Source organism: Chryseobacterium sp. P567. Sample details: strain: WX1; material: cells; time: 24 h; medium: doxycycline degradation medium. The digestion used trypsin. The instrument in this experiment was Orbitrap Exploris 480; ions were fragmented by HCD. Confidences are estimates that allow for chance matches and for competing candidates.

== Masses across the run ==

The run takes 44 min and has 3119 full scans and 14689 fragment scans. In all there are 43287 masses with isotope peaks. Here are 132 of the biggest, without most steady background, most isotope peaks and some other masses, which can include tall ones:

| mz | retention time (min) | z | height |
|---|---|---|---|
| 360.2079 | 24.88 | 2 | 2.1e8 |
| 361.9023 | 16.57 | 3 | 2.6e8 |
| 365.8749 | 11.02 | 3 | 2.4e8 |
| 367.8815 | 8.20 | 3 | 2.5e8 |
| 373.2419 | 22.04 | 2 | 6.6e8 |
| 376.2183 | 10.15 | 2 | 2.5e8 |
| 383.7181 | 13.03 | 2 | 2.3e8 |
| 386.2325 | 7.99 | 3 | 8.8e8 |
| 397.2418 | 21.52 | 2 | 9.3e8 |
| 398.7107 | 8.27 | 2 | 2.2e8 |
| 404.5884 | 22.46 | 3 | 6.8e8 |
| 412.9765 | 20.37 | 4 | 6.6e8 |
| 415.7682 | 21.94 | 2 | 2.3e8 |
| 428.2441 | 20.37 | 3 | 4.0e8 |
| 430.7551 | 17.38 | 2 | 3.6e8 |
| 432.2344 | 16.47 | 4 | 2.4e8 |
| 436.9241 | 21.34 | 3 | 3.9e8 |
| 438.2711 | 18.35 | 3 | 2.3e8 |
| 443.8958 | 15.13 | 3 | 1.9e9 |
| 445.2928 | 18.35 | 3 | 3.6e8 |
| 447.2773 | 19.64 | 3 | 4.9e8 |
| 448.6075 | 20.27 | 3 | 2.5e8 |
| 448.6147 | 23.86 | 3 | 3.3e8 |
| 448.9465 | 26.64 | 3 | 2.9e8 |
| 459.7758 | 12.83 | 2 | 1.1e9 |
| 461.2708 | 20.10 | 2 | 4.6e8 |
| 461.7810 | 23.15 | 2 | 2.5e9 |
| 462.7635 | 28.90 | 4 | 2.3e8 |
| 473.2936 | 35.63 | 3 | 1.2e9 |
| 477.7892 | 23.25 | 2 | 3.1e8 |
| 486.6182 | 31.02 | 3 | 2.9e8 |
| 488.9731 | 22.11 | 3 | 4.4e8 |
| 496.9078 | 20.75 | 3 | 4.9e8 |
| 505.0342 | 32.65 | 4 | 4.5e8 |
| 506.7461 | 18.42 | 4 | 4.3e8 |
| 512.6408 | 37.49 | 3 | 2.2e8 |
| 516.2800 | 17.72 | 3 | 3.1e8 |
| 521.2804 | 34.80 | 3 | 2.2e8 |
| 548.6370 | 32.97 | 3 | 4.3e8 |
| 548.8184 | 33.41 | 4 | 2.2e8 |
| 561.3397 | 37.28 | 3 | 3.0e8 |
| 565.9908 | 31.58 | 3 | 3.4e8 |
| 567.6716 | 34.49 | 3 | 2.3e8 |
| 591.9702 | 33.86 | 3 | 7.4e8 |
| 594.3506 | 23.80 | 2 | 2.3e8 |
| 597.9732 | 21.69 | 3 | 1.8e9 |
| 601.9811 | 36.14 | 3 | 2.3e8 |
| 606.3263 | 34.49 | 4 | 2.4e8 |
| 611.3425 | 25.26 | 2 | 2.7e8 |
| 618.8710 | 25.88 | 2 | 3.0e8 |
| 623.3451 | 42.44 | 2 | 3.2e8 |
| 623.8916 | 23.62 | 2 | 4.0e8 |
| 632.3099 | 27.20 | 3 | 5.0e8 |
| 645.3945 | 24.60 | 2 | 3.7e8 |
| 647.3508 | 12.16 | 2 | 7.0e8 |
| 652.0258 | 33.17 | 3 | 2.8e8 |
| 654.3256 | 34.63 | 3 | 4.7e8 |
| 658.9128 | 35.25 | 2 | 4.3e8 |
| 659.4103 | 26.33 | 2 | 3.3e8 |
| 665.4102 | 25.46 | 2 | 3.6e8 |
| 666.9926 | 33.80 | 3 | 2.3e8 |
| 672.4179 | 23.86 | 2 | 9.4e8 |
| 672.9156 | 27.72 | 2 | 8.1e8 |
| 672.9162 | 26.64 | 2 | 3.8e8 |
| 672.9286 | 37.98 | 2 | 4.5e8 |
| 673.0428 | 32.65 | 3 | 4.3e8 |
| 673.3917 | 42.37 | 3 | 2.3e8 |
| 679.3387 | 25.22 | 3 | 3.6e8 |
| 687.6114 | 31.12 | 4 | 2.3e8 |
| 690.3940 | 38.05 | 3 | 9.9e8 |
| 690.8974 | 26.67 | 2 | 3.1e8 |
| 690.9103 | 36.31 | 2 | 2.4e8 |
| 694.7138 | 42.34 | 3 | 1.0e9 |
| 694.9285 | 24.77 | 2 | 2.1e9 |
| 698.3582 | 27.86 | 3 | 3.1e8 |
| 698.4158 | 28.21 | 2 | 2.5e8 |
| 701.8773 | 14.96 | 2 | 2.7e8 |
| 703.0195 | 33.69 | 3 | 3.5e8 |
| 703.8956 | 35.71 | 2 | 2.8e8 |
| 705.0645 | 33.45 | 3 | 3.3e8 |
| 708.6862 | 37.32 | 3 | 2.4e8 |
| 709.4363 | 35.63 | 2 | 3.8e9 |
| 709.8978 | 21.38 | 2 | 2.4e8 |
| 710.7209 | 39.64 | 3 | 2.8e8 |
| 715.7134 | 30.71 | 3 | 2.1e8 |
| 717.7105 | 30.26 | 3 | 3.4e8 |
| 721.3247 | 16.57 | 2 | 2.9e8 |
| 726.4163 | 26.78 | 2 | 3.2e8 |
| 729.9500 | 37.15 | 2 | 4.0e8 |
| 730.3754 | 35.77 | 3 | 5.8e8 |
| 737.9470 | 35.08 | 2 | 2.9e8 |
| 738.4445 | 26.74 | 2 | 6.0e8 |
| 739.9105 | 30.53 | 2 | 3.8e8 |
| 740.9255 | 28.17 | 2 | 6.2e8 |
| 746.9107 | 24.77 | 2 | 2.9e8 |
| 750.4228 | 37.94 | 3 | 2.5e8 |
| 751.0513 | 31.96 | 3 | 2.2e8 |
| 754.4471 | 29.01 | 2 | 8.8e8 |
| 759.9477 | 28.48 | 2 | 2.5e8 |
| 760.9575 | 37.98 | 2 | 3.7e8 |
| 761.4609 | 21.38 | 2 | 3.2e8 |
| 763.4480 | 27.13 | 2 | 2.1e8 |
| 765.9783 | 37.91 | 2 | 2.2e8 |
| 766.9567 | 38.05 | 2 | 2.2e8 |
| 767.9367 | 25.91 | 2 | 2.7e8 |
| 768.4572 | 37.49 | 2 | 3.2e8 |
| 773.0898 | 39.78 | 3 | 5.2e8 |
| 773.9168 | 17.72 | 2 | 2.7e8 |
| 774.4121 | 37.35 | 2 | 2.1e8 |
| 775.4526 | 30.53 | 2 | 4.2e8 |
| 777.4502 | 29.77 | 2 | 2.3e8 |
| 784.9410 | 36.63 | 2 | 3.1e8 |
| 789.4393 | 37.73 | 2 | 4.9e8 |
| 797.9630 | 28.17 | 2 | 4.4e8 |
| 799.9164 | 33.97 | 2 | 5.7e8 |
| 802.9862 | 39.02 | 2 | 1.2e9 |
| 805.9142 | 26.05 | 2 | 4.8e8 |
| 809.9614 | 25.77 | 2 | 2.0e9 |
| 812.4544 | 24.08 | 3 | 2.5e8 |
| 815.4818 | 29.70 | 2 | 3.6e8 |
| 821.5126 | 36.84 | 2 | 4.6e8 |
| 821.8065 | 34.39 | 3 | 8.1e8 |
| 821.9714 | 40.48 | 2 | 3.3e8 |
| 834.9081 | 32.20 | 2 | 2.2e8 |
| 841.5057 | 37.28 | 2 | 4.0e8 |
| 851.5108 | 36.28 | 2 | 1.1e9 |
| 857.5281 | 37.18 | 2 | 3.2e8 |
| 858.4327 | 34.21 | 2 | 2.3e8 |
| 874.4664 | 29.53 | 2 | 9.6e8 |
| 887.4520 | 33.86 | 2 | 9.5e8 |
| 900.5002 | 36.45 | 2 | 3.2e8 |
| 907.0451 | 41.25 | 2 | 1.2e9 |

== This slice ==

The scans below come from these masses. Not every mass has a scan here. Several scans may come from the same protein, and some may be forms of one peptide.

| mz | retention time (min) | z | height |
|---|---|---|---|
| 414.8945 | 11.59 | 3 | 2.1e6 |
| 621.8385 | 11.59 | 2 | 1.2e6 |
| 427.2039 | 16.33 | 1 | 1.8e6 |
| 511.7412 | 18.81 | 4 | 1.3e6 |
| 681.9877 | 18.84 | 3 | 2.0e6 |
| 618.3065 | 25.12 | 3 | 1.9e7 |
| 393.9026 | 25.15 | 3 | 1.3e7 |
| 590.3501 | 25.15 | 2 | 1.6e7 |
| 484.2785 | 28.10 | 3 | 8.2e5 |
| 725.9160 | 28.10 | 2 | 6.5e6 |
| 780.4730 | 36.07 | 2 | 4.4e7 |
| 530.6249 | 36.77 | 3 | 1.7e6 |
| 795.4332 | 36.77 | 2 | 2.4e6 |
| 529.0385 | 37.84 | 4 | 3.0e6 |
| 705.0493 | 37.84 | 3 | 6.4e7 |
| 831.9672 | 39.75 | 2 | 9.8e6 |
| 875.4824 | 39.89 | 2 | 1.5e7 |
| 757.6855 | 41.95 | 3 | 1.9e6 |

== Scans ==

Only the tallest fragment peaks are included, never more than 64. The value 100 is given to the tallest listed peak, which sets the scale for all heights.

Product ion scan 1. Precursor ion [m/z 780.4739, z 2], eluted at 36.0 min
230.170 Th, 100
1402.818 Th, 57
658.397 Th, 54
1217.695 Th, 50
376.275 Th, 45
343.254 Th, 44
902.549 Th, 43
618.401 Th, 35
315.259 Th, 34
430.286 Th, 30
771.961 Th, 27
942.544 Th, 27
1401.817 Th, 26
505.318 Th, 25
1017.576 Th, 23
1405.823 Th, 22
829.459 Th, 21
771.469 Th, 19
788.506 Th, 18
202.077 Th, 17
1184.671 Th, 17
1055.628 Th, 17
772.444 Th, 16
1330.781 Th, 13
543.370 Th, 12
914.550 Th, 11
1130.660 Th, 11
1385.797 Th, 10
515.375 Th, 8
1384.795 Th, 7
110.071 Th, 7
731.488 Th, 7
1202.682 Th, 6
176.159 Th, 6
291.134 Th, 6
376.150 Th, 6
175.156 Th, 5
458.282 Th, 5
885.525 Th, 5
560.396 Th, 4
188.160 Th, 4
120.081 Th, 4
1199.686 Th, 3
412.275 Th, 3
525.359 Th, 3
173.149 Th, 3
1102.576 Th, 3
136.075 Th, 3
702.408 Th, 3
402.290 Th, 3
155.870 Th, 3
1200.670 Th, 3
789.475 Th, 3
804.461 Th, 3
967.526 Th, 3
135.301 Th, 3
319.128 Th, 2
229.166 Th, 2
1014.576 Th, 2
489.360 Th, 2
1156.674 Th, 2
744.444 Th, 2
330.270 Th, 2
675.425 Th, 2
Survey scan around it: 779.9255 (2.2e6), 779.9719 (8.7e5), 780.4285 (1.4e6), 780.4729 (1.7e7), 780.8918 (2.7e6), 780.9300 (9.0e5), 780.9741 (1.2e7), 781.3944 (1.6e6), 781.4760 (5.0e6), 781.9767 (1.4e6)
Peptide matches:
- (tmt)-ISIDNGILEK(tmt): 99%
Matched peaks:
376.28	y1+
505.32	y2+
618.40	y3+
731.49	y4+
788.51	y5+
902.55	y6+
1017.58	y7+
1130.66	y8+
1217.70	y9+
343.25	b1+
430.29	b2+
543.37	b3+
658.40	b4+
772.44	b5+
829.46	b6+
942.54	b7+
1055.63	b8+
1184.67	b9+
885.53	y6-NH3+
1199.69	y9-H2O+
1200.67	y9-NH3+
412.28	b2-H2O+
525.36	b3-H2O+
315.26	a1+
402.29	a2+
515.38	a3+
744.44	a5+
914.55	a7+
1156.67	a9+
771.47	precursor-H2O++
771.96	precursor-NH3++
230.17	intact tag

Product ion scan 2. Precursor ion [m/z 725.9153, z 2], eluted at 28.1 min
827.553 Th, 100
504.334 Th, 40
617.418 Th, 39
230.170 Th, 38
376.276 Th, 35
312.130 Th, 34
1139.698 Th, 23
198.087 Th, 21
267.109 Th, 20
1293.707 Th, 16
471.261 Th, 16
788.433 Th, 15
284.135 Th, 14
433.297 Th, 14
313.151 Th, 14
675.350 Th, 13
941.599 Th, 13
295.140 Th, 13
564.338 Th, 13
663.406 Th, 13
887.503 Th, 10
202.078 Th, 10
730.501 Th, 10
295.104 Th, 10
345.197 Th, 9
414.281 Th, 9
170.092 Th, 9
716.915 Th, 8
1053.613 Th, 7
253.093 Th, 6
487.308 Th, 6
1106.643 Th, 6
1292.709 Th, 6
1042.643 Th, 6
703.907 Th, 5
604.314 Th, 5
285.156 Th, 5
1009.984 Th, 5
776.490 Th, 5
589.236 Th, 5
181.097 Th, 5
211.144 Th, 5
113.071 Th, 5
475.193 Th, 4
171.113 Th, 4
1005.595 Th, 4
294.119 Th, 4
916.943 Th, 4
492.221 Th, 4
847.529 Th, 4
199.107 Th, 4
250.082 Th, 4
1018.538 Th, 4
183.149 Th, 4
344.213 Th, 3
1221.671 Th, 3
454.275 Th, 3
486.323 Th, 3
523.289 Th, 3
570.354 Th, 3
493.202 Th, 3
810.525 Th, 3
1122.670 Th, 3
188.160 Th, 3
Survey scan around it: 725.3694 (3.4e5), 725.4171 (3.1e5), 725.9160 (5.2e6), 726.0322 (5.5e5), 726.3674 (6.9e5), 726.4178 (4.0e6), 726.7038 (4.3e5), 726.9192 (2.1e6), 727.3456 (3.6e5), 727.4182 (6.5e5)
Peptide matches:
- (tmt)-DTGTAIVMGK(tmt): 90%
Matched peaks:
376.28	y1+
433.30	y2+
564.34	y3+
663.41	y4+
776.49	y5+
847.53	y6+
1005.60	y8+
1106.64	y9+
345.20	b1+
604.31	b4+
675.35	b5+
788.43	b6+
887.50	b7+
1018.54	b8+
716.92	precursor-H2O++
230.17	intact tag

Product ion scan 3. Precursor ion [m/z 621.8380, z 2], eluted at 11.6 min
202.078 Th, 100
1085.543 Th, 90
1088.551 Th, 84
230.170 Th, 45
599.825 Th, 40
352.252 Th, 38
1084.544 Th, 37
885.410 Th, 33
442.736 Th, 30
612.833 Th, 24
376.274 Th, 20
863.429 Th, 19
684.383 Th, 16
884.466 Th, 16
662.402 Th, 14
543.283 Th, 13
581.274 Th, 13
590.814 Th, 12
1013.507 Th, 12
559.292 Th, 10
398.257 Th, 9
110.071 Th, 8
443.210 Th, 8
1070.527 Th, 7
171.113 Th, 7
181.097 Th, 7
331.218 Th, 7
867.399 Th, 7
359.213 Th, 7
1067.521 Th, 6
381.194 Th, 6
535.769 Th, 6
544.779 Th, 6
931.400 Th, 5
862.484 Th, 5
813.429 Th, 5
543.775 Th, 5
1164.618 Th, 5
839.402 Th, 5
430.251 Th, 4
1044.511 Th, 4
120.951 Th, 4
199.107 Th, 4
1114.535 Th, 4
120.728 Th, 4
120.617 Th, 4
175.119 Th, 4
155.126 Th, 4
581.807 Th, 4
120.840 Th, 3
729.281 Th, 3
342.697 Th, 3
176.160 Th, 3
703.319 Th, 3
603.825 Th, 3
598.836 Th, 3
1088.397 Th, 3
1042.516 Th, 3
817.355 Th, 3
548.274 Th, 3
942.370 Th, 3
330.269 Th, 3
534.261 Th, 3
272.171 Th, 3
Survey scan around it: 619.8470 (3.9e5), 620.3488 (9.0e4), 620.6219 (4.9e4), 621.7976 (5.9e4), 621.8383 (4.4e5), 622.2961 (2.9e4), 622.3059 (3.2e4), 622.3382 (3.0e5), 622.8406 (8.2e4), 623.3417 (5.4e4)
Peptide matches:
- (tmt)-EAEGTQK(tmt) + a sodium ion in place of a proton (+21.982 Da) (site open): 90%
Matched peaks:
376.27	y1+
662.40	y4+
813.43	y5+
884.47	y6+
442.74	y6++
359.21	b1+
430.25	b2+
581.27	b3+
867.40	b6+
331.22	a1+
839.40	a6+
612.83	precursor-H2O++
230.17	intact tag

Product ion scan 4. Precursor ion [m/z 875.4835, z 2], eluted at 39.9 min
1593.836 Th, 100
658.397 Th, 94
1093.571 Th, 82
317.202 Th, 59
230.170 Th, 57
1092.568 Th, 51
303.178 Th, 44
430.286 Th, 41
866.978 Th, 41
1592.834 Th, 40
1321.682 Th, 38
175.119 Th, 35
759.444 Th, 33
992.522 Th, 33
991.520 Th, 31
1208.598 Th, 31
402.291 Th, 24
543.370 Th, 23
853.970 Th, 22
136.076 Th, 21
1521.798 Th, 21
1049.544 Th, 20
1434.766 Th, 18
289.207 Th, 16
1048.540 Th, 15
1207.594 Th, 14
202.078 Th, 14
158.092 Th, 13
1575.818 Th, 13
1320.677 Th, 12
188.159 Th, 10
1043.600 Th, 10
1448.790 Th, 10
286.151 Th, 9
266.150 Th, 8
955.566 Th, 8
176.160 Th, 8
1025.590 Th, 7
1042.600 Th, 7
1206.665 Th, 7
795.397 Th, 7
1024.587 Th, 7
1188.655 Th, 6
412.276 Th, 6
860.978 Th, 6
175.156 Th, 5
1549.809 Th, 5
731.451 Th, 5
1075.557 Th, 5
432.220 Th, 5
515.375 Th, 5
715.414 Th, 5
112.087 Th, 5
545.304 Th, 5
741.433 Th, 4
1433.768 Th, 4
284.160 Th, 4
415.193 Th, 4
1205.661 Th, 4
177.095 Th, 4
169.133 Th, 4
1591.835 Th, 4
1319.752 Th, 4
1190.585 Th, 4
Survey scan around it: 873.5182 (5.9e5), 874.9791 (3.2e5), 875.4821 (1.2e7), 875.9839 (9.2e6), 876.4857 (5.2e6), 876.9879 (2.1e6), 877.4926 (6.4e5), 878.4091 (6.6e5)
Peptide matches:
- (tmt)-SILDTPVSYLEGAR: 99%
Matched peaks:
175.12	y1+
303.18	y3+
432.22	y4+
545.30	y5+
795.40	y7+
991.52	y9+
1092.57	y10+
1207.59	y11+
1320.68	y12+
1433.77	y13+
317.20	b1+
430.29	b2+
543.37	b3+
658.40	b4+
759.44	b5+
955.57	b7+
1042.60	b8+
1205.66	b9+
158.09	y1-NH3+
286.15	y3-NH3+
415.19	y4-NH3+
412.28	b2-H2O+
741.43	b5-H2O+
1024.59	b8-H2O+
289.21	a1+
402.29	a2+
515.38	a3+
731.45	a5+
866.98	precursor-NH3++
266.15	internal PVS-H2O
284.16	internal PVS
112.09	Imm-R-NH3
136.08	Imm-Y
230.17	intact tag
992.52	y9+ M+1
1025.59	b8-H2O+ M+1

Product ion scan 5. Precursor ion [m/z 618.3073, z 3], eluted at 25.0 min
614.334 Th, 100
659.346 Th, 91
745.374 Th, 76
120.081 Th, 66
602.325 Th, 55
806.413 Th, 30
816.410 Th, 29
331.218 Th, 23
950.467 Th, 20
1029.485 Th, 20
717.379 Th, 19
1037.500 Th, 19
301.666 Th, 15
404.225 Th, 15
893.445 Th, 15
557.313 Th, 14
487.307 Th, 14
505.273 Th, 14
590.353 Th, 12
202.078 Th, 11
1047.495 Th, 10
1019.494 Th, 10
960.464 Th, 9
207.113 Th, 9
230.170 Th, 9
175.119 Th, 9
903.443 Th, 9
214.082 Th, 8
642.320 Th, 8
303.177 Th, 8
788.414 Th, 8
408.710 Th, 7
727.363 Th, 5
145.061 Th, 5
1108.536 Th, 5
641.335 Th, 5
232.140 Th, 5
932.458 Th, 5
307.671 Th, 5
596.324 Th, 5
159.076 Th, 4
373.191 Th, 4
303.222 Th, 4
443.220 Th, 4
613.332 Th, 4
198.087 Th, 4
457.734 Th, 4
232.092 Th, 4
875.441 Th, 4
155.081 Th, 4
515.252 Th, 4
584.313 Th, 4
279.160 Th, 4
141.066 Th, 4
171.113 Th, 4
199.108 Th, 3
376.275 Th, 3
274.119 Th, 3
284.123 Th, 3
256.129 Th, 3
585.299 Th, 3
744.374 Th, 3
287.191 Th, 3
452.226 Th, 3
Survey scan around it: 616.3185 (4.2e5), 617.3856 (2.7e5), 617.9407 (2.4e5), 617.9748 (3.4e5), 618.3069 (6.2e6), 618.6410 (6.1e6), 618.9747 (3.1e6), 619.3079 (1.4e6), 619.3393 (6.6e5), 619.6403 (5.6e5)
Peptide matches:
- (tmt)-TPEGMASGSFGPTTAGR: 99%
Matched peaks:
175.12	y1+
232.14	y2+
303.18	y3+
404.23	y4+
505.27	y5+
602.33	y6+
301.67	y6++
659.35	y7+
806.41	y8+
893.45	y9+
950.47	y10+
1037.50	y11+
1108.54	y12+
331.22	b1+
557.31	b3+
614.33	b4+
745.37	b5+
816.41	b6+
903.44	b7+
960.46	b8+
1047.50	b9+
584.31	y6-H2O+
585.30	y6-NH3+
641.34	y7-H2O+
642.32	y7-NH3+
875.44	y9-H2O+
932.46	y10-H2O+
1019.49	y11-H2O+
596.32	b4-H2O+
727.36	b5-H2O+
1029.49	b9-H2O+
303.22	a1+
717.38	a5+
788.41	a6+
141.07	internal AS-H2O
145.06	internal SG
155.08	internal GP
159.08	internal AS
171.11	internal PT-CO
199.11	internal PT
214.08	internal SGS-H2O
232.09	internal SGS
256.13	internal GPT
284.12	internal PEG
120.08	Imm-F
230.17	intact tag

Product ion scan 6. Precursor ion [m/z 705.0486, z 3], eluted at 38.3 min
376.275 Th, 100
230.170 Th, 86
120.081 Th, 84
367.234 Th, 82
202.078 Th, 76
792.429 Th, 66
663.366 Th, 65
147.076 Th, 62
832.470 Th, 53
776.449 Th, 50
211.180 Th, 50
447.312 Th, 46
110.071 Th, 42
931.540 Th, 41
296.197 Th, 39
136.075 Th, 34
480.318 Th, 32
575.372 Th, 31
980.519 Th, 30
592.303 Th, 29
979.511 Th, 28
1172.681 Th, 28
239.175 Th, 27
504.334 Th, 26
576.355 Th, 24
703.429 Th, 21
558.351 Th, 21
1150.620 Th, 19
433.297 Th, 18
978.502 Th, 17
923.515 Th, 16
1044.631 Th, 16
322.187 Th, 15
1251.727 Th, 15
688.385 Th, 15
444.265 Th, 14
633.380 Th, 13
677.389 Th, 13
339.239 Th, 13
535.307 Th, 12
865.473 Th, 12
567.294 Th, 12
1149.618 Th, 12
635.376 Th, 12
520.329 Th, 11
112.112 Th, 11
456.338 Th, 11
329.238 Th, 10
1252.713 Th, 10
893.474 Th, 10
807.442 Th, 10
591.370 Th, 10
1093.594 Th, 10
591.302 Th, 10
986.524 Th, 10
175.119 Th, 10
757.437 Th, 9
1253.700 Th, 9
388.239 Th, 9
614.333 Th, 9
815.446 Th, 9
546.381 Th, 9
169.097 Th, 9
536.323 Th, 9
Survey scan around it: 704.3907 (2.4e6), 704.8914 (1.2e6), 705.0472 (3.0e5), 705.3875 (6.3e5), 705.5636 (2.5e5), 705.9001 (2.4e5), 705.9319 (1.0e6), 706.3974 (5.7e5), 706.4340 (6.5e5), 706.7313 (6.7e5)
Peptide matches:
- (tmt)-ASFQIFGNNISEEAK(tmt): 99%
Matched peaks:
376.28	y1+
447.31	y2+
576.36	y3+
792.43	y5+
388.24	b2+
535.31	b3+
663.37	b4+
776.45	b5+
923.52	b6+
120.08	Imm-F
230.17	intact tag

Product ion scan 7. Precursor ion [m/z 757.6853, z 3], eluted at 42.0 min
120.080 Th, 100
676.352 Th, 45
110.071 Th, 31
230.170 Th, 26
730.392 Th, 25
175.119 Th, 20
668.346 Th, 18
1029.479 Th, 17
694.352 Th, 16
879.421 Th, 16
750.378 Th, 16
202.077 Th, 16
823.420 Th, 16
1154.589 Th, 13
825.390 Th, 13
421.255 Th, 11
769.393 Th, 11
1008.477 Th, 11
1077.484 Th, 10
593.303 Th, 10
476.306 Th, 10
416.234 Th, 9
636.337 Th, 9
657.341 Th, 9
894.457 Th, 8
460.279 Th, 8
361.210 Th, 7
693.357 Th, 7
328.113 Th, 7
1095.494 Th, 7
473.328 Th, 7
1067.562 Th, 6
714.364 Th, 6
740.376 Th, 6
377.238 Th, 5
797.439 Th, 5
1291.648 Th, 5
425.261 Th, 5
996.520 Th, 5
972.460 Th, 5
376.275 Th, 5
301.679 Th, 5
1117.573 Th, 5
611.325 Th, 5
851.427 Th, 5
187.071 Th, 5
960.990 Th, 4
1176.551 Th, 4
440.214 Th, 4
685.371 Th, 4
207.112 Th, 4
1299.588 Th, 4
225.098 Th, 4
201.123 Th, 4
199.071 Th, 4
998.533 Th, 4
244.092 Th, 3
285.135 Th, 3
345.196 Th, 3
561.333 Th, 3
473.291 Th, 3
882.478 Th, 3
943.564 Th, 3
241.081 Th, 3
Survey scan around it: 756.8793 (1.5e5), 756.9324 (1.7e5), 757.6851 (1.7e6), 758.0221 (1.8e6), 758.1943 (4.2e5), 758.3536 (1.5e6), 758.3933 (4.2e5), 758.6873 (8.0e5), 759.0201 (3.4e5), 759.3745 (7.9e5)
Peptide matches:
- (tmt)-FVC(cam)GGEESFGFMTGDFVR: 99%
Matched peaks:
175.12	y1+
421.26	y3+
593.30	y5+
694.35	y6+
825.39	y7+
972.46	y8+
1029.48	y9+
1176.55	y10+
377.24	b1+
476.31	b2+
636.34	b3+
693.36	b4+
750.38	b5+
879.42	b6+
1095.49	b8+
1299.59	b10+
1077.48	b8-H2O+
851.43	a6+
187.07	internal GE
244.09	internal GGE
120.08	Imm-F
230.17	intact tag

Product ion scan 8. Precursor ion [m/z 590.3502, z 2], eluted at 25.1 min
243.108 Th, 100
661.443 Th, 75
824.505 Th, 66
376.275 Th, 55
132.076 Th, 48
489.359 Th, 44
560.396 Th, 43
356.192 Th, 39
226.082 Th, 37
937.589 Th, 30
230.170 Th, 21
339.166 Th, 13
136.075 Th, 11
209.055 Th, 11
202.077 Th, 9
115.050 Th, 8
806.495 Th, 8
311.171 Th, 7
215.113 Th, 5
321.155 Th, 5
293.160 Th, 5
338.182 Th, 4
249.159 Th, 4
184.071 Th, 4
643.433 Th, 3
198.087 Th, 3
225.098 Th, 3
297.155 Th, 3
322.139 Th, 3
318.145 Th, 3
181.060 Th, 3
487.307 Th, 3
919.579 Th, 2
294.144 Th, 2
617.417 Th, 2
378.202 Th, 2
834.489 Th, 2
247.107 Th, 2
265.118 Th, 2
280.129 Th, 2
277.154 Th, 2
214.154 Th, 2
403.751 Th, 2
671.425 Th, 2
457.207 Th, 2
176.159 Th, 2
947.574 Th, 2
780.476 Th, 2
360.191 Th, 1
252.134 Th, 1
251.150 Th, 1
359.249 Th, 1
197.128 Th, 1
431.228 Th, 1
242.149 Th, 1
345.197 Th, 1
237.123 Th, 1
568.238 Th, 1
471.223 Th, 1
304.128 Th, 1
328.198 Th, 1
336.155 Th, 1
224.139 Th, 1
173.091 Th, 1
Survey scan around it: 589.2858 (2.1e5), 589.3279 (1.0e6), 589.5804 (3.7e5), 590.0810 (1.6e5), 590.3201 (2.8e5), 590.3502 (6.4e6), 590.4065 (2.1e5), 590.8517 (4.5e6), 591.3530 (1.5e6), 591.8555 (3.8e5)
Peptide matches:
- NQLYTALK(tmt): 99%
Matched peaks:
376.28	y1+
489.36	y2+
560.40	y3+
661.44	y4+
824.51	y5+
937.59	y6+
243.11	b2+
356.19	b3+
359.25	y1-NH3+
643.43	y4-H2O+
806.50	y5-H2O+
403.75	y5-H2O++
919.58	y6-H2O+
225.10	b2-H2O+
226.08	b2-NH3+
338.18	b3-H2O+
339.17	b3-NH3+
215.11	a2+
328.20	a3+
173.09	internal TA
214.15	internal QL-CO
237.12	internal YT-CO
242.15	internal QL
247.11	internal YT-H2O
249.16	internal LY-CO
265.12	internal YT
277.15	internal LY
318.15	internal YTA-H2O
336.16	internal YTA
360.19	internal LYT-H2O
378.20	internal LYT
136.08	Imm-Y
230.17	intact tag

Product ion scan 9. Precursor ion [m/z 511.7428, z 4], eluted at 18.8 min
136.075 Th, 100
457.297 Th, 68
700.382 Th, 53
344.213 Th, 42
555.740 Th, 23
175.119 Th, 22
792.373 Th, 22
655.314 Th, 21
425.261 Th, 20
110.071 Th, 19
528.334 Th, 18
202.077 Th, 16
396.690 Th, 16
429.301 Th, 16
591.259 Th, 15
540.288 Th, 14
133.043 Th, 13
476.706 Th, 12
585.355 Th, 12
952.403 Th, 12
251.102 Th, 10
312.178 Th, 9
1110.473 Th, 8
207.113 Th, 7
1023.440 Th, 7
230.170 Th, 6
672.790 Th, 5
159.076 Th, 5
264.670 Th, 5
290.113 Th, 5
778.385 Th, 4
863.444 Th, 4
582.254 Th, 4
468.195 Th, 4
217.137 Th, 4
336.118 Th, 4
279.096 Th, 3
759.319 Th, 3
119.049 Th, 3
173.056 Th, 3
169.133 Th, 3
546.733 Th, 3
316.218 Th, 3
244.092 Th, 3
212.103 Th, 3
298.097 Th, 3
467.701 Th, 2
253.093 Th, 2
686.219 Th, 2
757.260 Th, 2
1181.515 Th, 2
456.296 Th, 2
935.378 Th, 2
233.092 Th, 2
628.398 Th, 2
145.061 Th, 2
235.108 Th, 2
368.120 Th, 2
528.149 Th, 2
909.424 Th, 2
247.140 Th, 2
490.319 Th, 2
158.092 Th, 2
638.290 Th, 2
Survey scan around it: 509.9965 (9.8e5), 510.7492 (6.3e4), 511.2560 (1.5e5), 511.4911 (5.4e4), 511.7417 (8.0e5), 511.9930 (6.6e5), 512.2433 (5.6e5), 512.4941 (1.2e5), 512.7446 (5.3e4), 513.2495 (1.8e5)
Peptide matches:
- (tmt)-NLAGDYASAC(cam)HDDIHR: 99%
Matched peaks:
175.12	y1+
312.18	y2+
425.26	y3+
540.29	y4+
655.31	y5+
792.37	y6+
396.69	y6++
952.40	y7+
476.71	y7++
1023.44	y8+
1110.47	y9+
555.74	y9++
1181.52	y10+
591.26	y10++
672.79	y11++
344.21	b1+
457.30	b2+
528.33	b3+
585.36	b4+
700.38	b5+
863.44	b6+
158.09	y1-NH3+
638.29	y5-NH3+
935.38	y7-NH3+
467.70	y7-H2O++
468.20	y7-NH3++
546.73	y9-H2O++
582.25	y10-H2O++
316.22	a1+
429.30	a2+
145.06	internal GD-CO
159.08	internal AS
173.06	internal GD
207.11	internal YA-CO
235.11	internal YA
244.09	internal AGD
251.10	internal DY-CO
253.09	internal HD
279.10	internal DY
298.10	internal C(cam)H
336.12	internal GDY
368.12	internal HDD
528.15	internal C(cam)HDD
110.07	Imm-H
133.04	Imm-C(cam)
136.08	Imm-Y
230.17	intact tag

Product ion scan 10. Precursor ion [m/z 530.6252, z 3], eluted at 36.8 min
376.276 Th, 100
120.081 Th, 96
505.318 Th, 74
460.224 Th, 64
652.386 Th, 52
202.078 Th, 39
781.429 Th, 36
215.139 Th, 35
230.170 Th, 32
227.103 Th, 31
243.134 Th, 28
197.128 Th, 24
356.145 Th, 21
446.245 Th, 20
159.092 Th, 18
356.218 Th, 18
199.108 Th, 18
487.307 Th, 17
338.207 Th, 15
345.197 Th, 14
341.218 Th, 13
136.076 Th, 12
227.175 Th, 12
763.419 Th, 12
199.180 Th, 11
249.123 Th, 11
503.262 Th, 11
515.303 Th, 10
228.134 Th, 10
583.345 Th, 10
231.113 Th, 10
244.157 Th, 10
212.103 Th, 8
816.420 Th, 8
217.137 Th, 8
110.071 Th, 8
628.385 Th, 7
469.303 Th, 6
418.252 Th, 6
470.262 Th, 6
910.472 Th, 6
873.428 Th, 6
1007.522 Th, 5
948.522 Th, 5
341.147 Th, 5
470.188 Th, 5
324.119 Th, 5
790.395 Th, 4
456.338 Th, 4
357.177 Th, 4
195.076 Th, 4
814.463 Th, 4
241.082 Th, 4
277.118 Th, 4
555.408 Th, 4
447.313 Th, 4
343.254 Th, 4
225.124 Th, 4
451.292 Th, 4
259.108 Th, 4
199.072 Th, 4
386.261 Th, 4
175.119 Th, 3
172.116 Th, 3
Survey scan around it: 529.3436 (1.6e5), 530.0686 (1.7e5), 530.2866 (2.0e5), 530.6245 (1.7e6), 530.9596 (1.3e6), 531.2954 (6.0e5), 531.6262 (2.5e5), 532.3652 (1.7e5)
Peptide matches:
- EILLNPEEFEK(tmt): 99%
Matched peaks:
376.28	y1+
505.32	y2+
652.39	y3+
781.43	y4+
910.47	y5+
1007.52	y6+
243.13	b2+
356.22	b3+
469.30	b4+
583.35	b5+
487.31	y2-H2O+
244.16	y2-H2O++
763.42	y4-H2O+
225.12	b2-H2O+
338.21	b3-H2O+
451.29	b4-H2O+
215.14	a2+
199.11	internal PE-CO
199.18	internal IL-CO
212.10	internal NP
227.10	internal PE
227.18	internal IL
228.13	internal LN
249.12	internal EF-CO
259.11	internal EF-H2O
277.12	internal EF
341.15	internal NPE
341.22	internal LLN
356.15	internal PEE
470.19	internal NPEE
120.08	Imm-F
230.17	intact tag

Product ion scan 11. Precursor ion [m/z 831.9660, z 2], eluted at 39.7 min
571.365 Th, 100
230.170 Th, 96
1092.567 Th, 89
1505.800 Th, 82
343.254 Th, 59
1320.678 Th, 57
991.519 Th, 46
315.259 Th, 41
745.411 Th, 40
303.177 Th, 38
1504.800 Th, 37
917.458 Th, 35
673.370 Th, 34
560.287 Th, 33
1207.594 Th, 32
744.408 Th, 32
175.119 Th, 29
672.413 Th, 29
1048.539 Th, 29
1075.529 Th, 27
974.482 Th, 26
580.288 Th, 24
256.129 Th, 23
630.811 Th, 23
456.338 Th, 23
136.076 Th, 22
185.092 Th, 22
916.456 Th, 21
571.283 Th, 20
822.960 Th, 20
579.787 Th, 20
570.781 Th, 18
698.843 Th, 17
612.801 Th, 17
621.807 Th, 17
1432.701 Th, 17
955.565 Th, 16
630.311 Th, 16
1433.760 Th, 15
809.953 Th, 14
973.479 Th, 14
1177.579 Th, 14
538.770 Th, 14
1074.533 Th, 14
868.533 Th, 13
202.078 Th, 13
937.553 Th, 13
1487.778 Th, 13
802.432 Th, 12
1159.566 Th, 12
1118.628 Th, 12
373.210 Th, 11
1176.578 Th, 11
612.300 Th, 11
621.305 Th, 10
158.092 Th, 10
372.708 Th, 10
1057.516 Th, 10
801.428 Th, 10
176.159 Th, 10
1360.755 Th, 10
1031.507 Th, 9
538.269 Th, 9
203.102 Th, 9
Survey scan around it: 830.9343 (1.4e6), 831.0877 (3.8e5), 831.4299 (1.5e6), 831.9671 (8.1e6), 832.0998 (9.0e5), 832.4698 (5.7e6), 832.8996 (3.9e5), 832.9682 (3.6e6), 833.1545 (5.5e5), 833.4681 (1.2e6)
Against scan 4, this peptide measures about 87.04 Da lighter. Recurring here: that scan's y1+, y3+, y9+, y10+, y11+ and y12+. Shifted by that mass: that scan's b2+ to 343.25 (b1+ here), b3+ to 456.34 (b2+ here), b4+ to 571.37 (b3+ here), b5+ to 672.41 (b4+ here), b7+ to 868.53 (b6+ here).
Peptide matches:
- (tmt)-ILDTPVSYLEGAR: 99%
Matched peaks:
175.12	y1+
303.18	y3+
991.52	y9+
1092.57	y10+
1207.59	y11+
1320.68	y12+
343.25	b1+
456.34	b2+
571.37	b3+
672.41	b4+
868.53	b6+
955.57	b7+
1118.63	b8+
1360.76	b10+
158.09	y1-NH3+
538.27	y10-NH3++
937.55	b7-H2O+
315.26	a1+
822.96	precursor-H2O++
136.08	Imm-Y
230.17	intact tag

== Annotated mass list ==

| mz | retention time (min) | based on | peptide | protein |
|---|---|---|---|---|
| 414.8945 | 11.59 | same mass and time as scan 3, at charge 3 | (tmt)-EAEGTQK(tmt) and a sodium ion in place of a proton (+21.982 Da), position not fixed by the fragments | Phospho-sugar mutase (A0AAD0YTC9) |
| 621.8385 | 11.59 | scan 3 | (tmt)-EAEGTQK(tmt) with a sodium ion in place of a proton (+21.982 Da); the site is not settled | Phospho-sugar mutase (A0AAD0YTC9) |
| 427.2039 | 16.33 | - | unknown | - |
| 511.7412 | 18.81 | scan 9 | (tmt)-NLAGDYASAC(cam)HDDIHR | 3'-phosphate/5'-hydroxy nucleic acid ligase (A0A411DPA7) |
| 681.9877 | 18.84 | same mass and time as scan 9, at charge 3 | (tmt)-NLAGDYASAC(cam)HDDIHR | 3'-phosphate/5'-hydroxy nucleic acid ligase (A0A411DPA7) |
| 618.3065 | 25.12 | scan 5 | (tmt)-TPEGMASGSFGPTTAGR | Fumarate hydratase class I (A0A411DP99) |
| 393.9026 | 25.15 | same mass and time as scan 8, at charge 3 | NQLYTALK(tmt) | 3'-phosphate/5'-hydroxy nucleic acid ligase (A0A411DPA7) |
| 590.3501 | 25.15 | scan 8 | NQLYTALK(tmt) | 3'-phosphate/5'-hydroxy nucleic acid ligase (A0A411DPA7) |
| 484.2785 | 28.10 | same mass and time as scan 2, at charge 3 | (tmt)-DTGTAIVMGK(tmt) | Fumarate hydratase class I (A0A411DP99) |
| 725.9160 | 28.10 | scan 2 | (tmt)-DTGTAIVMGK(tmt) | Fumarate hydratase class I (A0A411DP99) |
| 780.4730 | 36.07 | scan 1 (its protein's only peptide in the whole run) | (tmt)-ISIDNGILEK(tmt) | mannose-1-phosphate guanylyltransferase (A0A0N0ZV64) (rests on one peptide) |
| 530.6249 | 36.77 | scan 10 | EILLNPEEFEK(tmt) | 3'-phosphate/5'-hydroxy nucleic acid ligase (A0A411DPA7) |
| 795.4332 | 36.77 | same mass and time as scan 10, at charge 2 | EILLNPEEFEK(tmt) | 3'-phosphate/5'-hydroxy nucleic acid ligase (A0A411DPA7) |
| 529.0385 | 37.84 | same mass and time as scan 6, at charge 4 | (tmt)-ASFQIFGNNISEEAK(tmt) | a variant or close relative of 3'-phosphate/5'-hydroxy nucleic acid ligase (A0A411DPA7) |
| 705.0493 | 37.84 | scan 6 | (tmt)-ASFQIFGNNISEEAK(tmt) | a variant or close relative of 3'-phosphate/5'-hydroxy nucleic acid ligase (A0A411DPA7) |
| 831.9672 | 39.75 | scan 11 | (tmt)-ILDTPVSYLEGAR | 3'-phosphate/5'-hydroxy nucleic acid ligase (A0A411DPA7) |
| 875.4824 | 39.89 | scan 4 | (tmt)-SILDTPVSYLEGAR | 3'-phosphate/5'-hydroxy nucleic acid ligase (A0A411DPA7) |
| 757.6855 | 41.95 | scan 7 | (tmt)-FVC(cam)GGEESFGFMTGDFVR | Phospho-sugar mutase (A0AAD0YTC9) |

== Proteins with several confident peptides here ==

- Scans 2 and 5: 2 peptides of Fumarate hydratase class I (EU348_13525, A0A411DP99, Chryseobacterium indologenes). These scans cover residues 104-113 and 422-438 of its 535 residues.
- Scans 3 and 7: 2 peptides of Phospho-sugar mutase (EG352_04050, A0AAD0YTC9, Chryseobacterium indologenes). These scans cover residues 381-405 of its 571 residues.
- Scans 4, 6, 8, 9, 10 and 11: 6 peptides of 3'-phosphate/5'-hydroxy nucleic acid ligase (EU348_13455, A0A411DPA7, Chryseobacterium indologenes) or of its close relatives.